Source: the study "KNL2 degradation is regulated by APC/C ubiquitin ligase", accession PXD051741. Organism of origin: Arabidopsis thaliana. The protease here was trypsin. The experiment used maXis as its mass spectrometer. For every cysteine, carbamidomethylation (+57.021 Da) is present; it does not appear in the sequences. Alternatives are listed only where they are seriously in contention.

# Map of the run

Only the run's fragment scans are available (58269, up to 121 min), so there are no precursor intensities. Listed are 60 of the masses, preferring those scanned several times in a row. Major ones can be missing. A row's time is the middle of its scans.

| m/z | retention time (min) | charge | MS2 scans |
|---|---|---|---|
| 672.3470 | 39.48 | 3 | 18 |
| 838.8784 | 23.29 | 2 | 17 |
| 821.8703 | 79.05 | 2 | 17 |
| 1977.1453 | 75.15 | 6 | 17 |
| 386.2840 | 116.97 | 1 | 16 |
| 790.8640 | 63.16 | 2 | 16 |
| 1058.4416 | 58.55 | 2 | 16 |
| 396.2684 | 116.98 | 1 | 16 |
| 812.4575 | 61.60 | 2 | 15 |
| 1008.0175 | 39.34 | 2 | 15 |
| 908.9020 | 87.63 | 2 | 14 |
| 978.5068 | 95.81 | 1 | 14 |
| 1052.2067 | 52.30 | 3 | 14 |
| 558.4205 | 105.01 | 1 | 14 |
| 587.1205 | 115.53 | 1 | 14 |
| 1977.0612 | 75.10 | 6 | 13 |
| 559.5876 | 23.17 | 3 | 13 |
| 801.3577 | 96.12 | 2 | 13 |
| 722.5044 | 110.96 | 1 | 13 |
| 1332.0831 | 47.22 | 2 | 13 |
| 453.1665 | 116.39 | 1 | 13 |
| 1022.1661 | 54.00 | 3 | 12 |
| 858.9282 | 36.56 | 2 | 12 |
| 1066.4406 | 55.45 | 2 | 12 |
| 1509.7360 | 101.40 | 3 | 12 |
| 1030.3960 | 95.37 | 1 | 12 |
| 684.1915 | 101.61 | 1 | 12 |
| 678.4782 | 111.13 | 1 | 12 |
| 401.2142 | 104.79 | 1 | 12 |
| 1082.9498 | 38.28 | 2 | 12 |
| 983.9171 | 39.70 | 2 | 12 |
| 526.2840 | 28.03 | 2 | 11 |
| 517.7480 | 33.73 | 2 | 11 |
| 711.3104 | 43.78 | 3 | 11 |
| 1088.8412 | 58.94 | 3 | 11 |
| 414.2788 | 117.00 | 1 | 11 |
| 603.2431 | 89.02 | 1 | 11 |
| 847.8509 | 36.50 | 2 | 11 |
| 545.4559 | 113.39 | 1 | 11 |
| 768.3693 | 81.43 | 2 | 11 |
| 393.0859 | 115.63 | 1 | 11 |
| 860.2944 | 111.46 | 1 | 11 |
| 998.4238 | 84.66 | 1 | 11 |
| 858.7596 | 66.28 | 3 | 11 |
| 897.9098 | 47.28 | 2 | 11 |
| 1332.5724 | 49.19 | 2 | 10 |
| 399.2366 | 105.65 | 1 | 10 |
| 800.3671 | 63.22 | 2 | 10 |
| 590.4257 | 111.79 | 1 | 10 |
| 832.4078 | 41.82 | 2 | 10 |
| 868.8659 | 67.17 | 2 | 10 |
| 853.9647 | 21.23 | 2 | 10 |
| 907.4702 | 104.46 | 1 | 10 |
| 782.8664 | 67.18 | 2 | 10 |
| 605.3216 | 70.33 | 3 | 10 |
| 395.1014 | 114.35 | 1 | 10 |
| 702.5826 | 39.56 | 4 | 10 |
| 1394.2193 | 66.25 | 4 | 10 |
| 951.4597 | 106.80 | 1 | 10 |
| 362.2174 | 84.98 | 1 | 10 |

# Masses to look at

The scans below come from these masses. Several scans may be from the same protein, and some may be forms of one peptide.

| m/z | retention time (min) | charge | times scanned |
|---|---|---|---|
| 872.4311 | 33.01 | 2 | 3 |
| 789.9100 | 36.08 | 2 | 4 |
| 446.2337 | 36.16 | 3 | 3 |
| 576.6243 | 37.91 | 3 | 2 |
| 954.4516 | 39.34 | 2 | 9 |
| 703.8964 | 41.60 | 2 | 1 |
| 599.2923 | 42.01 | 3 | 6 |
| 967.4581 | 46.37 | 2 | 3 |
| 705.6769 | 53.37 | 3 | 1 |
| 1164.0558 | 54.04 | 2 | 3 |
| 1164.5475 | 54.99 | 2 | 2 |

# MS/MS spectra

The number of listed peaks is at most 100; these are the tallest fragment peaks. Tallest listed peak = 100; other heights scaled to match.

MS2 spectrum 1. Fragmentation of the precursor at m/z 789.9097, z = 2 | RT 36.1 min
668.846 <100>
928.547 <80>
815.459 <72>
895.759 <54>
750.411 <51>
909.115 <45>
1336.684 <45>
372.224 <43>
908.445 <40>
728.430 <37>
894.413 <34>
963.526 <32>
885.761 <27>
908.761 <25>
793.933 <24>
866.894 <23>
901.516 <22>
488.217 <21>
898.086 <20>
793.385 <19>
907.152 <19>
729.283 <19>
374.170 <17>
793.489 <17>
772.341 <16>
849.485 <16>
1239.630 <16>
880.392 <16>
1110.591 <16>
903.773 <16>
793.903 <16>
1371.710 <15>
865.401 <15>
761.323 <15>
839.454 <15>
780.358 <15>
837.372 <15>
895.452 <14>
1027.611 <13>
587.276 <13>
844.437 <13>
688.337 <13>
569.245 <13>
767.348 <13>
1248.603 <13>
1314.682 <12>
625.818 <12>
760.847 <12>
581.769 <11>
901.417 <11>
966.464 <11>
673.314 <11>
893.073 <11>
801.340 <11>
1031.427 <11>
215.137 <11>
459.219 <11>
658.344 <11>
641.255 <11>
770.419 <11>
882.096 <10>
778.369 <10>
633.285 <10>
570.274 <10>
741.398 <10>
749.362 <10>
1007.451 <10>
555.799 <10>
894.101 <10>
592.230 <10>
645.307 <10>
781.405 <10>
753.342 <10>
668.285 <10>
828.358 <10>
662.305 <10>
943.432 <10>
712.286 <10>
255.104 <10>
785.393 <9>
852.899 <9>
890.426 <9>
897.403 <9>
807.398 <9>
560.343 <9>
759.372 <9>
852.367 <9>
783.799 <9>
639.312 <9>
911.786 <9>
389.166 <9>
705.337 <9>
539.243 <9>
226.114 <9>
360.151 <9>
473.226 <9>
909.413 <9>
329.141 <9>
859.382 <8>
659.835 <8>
Fragment ions: 372.22: y3+; 750.41: y6+; 849.49: y7+; 963.53: y8+; 1110.59: y9+; 555.80: y9++; 1239.63: y10+; 1336.68: y11+; 668.85: y11++; 659.84: y11-H2O++; 215.14: a2+; 781.41: prec-NH3++; 374.17: PEF internal
ID: EIPEFNVSYKPQK [very high, 99%]
Protein: ABC transporter E family member 2 (ABCE2, Q8LPJ4)

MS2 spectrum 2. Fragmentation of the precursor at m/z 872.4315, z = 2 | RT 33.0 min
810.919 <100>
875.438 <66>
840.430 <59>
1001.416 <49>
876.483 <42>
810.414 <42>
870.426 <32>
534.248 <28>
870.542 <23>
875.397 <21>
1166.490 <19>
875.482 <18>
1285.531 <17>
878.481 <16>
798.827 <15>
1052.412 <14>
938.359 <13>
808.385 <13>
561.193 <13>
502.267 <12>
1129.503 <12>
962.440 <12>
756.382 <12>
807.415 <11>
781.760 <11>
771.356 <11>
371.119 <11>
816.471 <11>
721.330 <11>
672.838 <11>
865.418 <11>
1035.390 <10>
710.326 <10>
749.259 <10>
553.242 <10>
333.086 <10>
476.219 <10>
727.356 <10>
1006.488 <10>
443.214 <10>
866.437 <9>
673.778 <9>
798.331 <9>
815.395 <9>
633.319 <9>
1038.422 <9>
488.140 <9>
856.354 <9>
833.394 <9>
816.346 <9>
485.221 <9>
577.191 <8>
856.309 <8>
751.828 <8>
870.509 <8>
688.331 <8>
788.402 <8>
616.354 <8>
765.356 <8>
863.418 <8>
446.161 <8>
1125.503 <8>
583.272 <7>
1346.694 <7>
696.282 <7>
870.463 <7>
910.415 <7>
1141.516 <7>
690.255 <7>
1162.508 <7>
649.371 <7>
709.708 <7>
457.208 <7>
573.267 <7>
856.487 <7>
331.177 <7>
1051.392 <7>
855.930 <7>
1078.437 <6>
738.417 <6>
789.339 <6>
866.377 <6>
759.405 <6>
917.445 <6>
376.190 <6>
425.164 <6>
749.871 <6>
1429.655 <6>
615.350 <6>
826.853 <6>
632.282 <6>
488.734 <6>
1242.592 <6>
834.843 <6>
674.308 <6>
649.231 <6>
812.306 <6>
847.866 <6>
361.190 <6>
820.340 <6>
Fragment ions: 573.27: y5+; 674.31: y6+; 789.34: y7+; 1001.42: y9+; 1129.50: y10+; 1242.59: y11+; 502.27: b5+; 615.35: b6+; 840.43: prec-CH4SO++; 863.42: prec-H2O++
ID: M[+15.9949]LAGLLKPDDTEGPDR [high, 90%]
Protein: ABC transporter E family member 2 (ABCE2, Q8LPJ4)

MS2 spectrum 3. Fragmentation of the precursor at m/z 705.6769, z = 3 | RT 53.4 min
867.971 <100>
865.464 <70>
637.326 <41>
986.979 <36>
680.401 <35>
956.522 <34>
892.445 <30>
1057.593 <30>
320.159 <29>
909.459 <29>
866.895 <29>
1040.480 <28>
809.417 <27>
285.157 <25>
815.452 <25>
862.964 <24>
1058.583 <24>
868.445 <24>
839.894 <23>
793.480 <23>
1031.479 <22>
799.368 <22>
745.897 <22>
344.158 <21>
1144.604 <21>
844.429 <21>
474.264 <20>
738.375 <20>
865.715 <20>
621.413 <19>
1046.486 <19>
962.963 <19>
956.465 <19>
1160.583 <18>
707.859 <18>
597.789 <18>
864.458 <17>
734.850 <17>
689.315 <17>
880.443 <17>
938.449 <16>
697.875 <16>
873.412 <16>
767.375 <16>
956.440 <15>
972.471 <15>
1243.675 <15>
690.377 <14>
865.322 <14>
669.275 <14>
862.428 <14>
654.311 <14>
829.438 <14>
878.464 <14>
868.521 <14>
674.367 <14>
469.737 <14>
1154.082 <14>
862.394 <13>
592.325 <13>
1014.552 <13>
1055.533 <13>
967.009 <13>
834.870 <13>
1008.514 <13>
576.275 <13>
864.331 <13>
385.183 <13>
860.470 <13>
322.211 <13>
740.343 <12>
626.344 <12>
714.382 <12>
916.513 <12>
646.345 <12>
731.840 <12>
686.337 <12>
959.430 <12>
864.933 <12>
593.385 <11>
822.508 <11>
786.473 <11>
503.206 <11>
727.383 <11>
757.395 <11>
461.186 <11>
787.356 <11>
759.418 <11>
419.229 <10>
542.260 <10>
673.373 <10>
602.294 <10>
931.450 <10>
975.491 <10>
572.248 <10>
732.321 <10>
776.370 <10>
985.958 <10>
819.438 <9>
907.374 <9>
Fragment ions: 474.26: y4+; 637.33: y5+; 738.38: y6+; 809.42: y7+; 956.44: y8+; 734.85: y12++; 799.37: y13++; 320.16: b3+; 419.23: b4+; 1046.49: b9+; 344.16: y3-NH3+; 892.45: y8-CH4SO+; 938.45: y8-H2O+; 839.89: y14-H2O++; 962.96: y16-H2O++
ID: TAFVVEHDFIM[+15.9949]ATYLADR [very high, 99%]
Protein: ABC transporter E family member 2 (ABCE2, Q8LPJ4)

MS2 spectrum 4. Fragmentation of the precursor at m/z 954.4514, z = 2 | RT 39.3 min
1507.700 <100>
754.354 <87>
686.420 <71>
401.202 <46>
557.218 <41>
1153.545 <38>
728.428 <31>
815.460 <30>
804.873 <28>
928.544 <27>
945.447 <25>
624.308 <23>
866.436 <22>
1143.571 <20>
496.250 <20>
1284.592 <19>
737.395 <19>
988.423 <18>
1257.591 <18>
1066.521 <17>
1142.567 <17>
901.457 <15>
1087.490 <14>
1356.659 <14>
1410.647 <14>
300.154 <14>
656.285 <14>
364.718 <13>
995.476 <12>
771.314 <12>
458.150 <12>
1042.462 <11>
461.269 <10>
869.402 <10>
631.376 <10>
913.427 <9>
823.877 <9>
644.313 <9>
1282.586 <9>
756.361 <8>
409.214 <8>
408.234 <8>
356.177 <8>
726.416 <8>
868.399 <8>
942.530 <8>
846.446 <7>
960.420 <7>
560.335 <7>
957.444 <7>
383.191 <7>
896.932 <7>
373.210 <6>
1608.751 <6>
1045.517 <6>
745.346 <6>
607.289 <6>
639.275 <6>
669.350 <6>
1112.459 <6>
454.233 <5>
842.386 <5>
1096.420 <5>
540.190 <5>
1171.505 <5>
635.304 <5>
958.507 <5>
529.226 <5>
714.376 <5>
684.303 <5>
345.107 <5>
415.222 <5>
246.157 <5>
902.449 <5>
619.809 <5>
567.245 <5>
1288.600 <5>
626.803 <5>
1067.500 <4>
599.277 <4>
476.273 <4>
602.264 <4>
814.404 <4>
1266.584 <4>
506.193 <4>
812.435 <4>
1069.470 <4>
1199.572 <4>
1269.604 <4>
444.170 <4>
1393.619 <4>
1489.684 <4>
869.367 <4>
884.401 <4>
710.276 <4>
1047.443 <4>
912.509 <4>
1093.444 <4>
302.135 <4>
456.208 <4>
Fragment ions: 246.16: y2+; 409.21: y3+; 496.25: y4+; 624.31: y5+; 737.40: y6+; 866.44: y7+; 995.48: y8+; 1066.52: y9+; 1153.55: y10+; 1282.59: y11+; 1410.65: y12+; 1507.70: y13+; 754.35: y13++; 1608.75: y14+; 804.87: y14++; 869.40: y15++; 300.15: b3+; 401.20: b4+; 842.39: b8+; 913.43: b9+; 1042.46: b10+; 1171.51: b11+; 1284.59: b12+; 1393.62: y12-NH3+; 1489.68: y13-H2O+; 745.35: y13-H2O++; 383.19: b4-H2O+; 1266.58: b12-H2O+; 373.21: a4+; 945.45: prec-H2O++; 302.14: AET internal; 456.21: ETPQ internal
ID: VAETPQESAEEIQSYAR [very high, 99%]
Protein: ABC transporter E family member 2 (ABCE2, Q8LPJ4)

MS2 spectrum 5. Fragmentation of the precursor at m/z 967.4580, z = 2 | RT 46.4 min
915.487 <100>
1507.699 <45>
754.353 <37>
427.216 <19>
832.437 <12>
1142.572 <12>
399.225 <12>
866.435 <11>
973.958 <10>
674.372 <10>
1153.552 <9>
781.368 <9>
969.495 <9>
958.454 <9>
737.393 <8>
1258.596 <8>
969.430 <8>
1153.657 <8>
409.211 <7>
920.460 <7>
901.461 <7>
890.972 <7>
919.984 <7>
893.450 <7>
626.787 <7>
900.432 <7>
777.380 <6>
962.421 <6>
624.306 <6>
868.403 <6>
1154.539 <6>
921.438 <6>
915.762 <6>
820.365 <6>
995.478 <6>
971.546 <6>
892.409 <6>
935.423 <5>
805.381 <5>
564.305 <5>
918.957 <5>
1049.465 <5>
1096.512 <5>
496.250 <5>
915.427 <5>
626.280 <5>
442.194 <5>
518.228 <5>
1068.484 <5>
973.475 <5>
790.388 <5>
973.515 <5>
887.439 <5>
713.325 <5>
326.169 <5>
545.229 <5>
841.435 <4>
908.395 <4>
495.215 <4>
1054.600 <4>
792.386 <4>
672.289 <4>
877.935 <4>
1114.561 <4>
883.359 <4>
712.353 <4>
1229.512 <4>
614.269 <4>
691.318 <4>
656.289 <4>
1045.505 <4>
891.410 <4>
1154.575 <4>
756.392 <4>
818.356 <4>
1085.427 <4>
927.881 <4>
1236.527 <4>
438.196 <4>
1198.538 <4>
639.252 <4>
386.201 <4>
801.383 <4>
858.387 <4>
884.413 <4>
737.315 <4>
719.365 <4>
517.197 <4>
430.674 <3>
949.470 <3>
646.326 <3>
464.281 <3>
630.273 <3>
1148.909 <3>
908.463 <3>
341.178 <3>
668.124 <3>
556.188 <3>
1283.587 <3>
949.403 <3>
Relative to scan 4, this peptide measures about 26.01 Da heavier. Shared peaks include that scan's y4+, y5+, y6+, y7+, y8+, y10+, y13+ and y13++. Moved by the same mass: scan 4's b3+ to 326.17, b4+ to 427.22, b8+ to 868.40, b10+ to 1068.48.
Fragment ions: 496.25: y4+; 624.31: y5+; 737.39: y6+; 866.44: y7+; 995.48: y8+; 1153.55: y10+; 1507.70: y13+; 754.35: y13++; 326.17: b3+; 427.22: b4+; 781.37: b7+; 868.40: b8+; 1068.48: b10+; 409.21: b4-H2O+; 921.44: b9-H2O+; 399.23: a4+; 958.45: prec-H2O++; 442.19: PQES internal
ID: [+26.0157]-VAETPQESAEEIQSYAR [high, 85%] or anything else [very low, 15%]
Protein: ABC transporter E family member 2 (ABCE2, Q8LPJ4)

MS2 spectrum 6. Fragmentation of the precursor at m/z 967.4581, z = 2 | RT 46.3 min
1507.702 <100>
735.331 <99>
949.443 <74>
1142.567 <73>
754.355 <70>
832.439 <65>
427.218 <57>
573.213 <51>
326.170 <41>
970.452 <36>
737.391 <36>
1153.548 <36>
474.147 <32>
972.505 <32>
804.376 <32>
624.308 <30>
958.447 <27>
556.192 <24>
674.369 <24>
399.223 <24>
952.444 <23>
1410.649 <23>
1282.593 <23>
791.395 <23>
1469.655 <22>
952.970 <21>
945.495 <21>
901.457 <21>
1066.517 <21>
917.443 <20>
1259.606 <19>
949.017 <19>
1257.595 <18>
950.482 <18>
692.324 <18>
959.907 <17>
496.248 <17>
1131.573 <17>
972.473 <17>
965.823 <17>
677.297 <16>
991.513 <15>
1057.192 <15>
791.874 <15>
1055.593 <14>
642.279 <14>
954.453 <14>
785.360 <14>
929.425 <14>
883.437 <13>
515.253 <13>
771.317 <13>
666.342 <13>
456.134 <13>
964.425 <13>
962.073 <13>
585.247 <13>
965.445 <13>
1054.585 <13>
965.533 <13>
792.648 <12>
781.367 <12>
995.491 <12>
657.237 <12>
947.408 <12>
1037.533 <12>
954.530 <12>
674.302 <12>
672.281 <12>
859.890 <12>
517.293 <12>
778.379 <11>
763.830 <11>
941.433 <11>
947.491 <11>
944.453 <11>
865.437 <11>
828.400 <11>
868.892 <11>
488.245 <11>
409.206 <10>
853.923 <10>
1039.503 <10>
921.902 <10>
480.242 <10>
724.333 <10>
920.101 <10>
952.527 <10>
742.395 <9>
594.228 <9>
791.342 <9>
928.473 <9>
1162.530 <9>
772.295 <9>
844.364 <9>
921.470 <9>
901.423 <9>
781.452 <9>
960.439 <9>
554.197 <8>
Same precursor as scan 5 and at about the same time. The peaks in common include that scan's b7+, y4+, y5+, y6+, y8+, y10+, y13+ and y13++.
Fragment ions: 496.25: y4+; 624.31: y5+; 737.39: y6+; 995.49: y8+; 1066.52: y9+; 1153.55: y10+; 1282.59: y11+; 1410.65: y12+; 1507.70: y13+; 754.36: y13++; 326.17: b3+; 427.22: b4+; 781.37: b7+; 409.21: b4-H2O+; 399.22: a4+; 958.45: prec-H2O++
ID: [+26.0157]-VAETPQESAEEIQSYAR [high, 90%]
Protein: ABC transporter E family member 2 (ABCE2, Q8LPJ4)

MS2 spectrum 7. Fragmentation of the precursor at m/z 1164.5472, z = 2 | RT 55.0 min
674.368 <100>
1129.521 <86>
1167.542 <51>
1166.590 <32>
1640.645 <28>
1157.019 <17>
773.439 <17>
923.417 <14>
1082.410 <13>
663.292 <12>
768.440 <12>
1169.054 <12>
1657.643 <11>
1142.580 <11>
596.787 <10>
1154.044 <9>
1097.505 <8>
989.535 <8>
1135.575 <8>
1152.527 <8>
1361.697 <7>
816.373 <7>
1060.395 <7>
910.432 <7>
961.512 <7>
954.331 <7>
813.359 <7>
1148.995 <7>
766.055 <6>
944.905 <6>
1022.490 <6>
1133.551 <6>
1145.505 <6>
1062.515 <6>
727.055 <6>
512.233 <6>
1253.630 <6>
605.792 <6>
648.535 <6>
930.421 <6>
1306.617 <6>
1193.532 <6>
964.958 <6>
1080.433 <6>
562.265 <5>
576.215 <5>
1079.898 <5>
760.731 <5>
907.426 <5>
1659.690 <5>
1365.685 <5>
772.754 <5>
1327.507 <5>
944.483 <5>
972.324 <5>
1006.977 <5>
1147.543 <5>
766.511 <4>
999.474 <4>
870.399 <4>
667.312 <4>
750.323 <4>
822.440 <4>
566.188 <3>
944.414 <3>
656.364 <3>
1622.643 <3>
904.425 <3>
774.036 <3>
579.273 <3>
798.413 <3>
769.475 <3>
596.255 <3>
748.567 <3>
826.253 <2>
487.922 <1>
Fragment ions: -
ID: no peptide assigned

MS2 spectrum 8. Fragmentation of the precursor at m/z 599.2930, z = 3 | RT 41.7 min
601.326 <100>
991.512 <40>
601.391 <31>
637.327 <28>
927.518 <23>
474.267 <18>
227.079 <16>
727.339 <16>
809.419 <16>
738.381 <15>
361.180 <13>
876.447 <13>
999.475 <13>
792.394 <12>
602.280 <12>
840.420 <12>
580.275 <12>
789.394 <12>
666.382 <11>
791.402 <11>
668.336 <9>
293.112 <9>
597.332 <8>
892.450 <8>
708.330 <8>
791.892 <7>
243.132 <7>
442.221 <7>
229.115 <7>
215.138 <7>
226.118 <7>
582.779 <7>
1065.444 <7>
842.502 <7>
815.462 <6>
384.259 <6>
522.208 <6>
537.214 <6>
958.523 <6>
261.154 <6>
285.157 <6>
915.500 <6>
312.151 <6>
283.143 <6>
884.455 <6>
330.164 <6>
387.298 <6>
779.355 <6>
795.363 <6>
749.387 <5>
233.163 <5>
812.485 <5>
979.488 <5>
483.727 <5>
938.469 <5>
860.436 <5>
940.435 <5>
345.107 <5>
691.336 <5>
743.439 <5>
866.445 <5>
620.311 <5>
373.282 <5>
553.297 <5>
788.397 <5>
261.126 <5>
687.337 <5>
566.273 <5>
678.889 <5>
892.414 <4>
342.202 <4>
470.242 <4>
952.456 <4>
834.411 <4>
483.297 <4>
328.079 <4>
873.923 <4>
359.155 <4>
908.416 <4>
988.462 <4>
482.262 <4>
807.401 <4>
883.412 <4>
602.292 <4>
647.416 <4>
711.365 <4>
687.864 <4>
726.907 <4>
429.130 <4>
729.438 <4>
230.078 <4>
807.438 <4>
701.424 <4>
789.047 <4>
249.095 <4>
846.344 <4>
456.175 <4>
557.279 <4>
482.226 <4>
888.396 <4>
Compared with scan 3, the neutral mass is about 319.15 Da lighter. Recurring here: scan 3's y4+, y5+, y6+ and y7+. Shifted by that mass: scan 3's b9+ to 727.34 (b6+ here).
Fragment ions: 361.18: y3+; 474.27: y4+; 637.33: y5+; 738.38: y6+; 809.42: y7+; 566.27: y14+++; 580.28: b5+; 727.34: b6+; 840.42: b7+; 620.31: y5-NH3+; 791.40: y7-H2O+; 792.39: y7-NH3+; 892.45: y8-CH4SO+
ID: VVEHDFIM[+15.9949]ATYLADR [very high, 99%]
Protein: ABC transporter E family member 2 (ABCE2, Q8LPJ4)

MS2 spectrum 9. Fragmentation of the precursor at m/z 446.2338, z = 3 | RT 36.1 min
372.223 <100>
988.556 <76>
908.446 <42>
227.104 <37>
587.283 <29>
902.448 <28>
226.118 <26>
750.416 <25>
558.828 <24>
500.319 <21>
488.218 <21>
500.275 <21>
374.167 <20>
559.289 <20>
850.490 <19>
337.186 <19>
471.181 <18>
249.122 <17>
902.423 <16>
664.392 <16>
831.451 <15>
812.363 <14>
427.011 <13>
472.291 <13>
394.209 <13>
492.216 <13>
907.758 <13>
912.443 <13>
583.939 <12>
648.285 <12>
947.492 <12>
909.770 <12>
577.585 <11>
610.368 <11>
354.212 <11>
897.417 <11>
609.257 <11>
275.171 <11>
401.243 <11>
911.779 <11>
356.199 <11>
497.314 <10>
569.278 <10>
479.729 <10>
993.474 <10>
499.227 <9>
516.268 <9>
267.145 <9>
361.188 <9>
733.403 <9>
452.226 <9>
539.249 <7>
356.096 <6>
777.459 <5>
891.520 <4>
Fragment ions: 275.17: y2+; 372.22: y3+; 500.32: y4+; 750.42: y6+; 227.10: b2+; 374.17: b3+; 488.22: b4+; 587.28: b5+; 354.21: y3-H2O+; 471.18: b4-NH3+; 569.28: b5-H2O+; 559.29: a5+; 361.19: FNV internal
ID: PEFNVSYKPQK [very high, 99%]
Protein: ABC transporter E family member 2 (ABCE2, Q8LPJ4)

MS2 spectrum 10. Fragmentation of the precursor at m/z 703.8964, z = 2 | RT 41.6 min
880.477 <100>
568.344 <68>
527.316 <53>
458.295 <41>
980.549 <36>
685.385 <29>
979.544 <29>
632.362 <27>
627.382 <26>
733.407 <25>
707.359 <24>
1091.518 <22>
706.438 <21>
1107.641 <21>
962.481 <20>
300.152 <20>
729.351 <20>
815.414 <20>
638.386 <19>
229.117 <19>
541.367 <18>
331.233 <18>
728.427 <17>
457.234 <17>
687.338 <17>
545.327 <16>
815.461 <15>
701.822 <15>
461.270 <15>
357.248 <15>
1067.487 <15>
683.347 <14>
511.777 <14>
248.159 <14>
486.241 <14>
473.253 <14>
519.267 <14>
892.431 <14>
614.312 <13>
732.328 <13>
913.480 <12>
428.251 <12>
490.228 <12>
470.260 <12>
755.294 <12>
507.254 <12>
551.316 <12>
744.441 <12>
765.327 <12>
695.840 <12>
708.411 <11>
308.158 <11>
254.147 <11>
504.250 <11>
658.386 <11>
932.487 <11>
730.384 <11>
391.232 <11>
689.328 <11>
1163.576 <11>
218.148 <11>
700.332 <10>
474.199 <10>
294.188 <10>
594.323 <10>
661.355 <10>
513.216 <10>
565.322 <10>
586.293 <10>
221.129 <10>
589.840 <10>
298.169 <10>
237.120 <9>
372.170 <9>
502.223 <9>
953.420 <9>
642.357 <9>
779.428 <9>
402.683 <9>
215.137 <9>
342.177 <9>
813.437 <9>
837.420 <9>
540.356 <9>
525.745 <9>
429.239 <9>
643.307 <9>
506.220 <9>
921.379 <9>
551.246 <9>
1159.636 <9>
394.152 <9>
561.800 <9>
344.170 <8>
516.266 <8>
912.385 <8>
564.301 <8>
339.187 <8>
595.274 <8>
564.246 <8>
Fragment ions: -
ID: no confident match

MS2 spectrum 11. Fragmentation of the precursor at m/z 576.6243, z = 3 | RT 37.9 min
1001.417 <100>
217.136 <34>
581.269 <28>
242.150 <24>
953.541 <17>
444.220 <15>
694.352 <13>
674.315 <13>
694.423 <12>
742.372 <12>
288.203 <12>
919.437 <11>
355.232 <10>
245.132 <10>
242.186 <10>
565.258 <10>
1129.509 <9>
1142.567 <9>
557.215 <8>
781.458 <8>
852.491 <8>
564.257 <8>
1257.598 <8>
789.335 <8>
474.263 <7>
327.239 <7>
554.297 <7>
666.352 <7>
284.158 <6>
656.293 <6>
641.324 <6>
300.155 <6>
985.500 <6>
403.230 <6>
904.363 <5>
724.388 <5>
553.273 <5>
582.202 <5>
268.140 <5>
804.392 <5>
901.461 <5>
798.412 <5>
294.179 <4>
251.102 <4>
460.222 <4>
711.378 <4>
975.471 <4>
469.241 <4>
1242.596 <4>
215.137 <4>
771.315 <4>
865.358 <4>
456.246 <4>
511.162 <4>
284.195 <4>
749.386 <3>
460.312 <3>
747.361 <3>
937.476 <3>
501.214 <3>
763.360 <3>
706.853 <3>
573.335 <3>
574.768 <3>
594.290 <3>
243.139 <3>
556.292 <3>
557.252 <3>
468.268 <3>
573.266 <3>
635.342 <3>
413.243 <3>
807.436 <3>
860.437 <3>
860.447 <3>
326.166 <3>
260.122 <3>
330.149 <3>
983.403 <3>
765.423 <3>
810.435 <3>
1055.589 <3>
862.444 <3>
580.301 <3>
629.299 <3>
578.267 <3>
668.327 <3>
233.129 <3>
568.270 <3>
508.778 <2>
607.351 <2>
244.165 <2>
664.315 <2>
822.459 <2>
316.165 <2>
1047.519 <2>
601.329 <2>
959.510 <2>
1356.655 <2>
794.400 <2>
Against scan 2, this peptide measures about 16.00 Da lighter. Shared peaks include that scan's y5+, y6+, y7+, y9+, y10+ and y11+.
Fragment ions: 444.22: y4+; 573.27: y5+; 674.32: y6+; 789.34: y7+; 904.36: y8+; 1001.42: y9+; 501.21: y9++; 1129.51: y10+; 565.26: y10++; 1242.60: y11+; 706.85: y13++; 742.37: y14++; 245.13: b2+; 316.17: b3+; 656.29: y6-H2O+; 983.40: y9-H2O+; 468.27: b5-H2O+; 217.14: a2+; 242.15: LAG internal; 284.20: GLL internal; 355.23: LAGL internal
ID: MLAGLLKPDDTEGPDR [very high, 99%]
Protein: ABC transporter E family member 2 (ABCE2, Q8LPJ4)

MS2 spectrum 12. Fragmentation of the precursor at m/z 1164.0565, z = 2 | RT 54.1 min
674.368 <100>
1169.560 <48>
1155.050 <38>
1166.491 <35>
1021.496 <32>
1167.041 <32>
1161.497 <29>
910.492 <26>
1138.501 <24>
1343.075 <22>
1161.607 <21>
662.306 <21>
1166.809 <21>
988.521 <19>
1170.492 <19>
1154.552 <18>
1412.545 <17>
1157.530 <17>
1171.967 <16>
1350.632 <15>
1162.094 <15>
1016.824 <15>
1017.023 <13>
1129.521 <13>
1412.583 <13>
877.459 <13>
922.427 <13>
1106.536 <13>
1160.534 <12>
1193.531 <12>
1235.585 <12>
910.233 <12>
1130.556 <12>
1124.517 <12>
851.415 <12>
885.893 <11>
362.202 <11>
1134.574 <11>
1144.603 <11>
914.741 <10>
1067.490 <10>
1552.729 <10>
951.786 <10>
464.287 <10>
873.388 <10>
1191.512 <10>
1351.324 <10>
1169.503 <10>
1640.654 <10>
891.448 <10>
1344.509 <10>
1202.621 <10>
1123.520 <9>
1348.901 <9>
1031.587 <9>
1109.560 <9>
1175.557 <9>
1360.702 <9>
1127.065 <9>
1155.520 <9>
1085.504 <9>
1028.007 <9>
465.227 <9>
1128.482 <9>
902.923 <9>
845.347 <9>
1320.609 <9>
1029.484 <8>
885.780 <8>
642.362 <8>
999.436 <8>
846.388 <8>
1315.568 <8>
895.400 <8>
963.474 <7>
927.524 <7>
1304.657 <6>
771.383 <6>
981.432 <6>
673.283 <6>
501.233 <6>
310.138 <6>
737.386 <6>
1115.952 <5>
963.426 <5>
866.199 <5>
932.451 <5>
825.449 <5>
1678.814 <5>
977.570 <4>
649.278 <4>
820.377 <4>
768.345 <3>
Fragment ions: 362.20: y4+; 662.31: y7+; 922.43: y9+; 1021.50: y10+; 1134.57: y11+; 1678.81: y16+; 649.28: b6+; 1193.53: b11+; 1552.73: b14+; 1155.05: prec-H2O++
ID: VSEGEFTDSQIIVM[+15.9949]LGENGTGK [high, 90%]
Protein: ABC transporter E family member 2 (ABCE2, Q8LPJ4)

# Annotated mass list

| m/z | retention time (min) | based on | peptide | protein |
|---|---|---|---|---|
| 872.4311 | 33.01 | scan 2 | M[+15.9949]LAGLLKPDDTEGPDR | ABCE2 |
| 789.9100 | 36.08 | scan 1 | EIPEFNVSYKPQK | ABCE2 |
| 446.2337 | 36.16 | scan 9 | PEFNVSYKPQK | ABCE2 |
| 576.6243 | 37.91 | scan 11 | MLAGLLKPDDTEGPDR | ABCE2 |
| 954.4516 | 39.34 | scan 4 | VAETPQESAEEIQSYAR | ABCE2 |
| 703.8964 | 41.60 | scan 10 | not assigned | - |
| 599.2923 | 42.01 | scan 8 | VVEHDFIM[+15.9949]ATYLADR | ABCE2 |
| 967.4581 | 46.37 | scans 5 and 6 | [+26.0157]-VAETPQESAEEIQSYAR | ABCE2 |
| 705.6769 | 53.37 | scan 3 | TAFVVEHDFIM[+15.9949]ATYLADR | ABCE2 |
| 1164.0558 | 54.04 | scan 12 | VSEGEFTDSQIIVM[+15.9949]LGENGTGK | ABCE2 |
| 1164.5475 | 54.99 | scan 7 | not assigned | - |

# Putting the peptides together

- Scans 1, 2, 3, 4, 5, 6, 8, 9, 11 and 12: 7 peptides of ABC transporter E family member 2 (ABCE2, Q8LPJ4). These scans cover residues 333-349, 366-387, 393-421 and 520-537 of its 605 residues.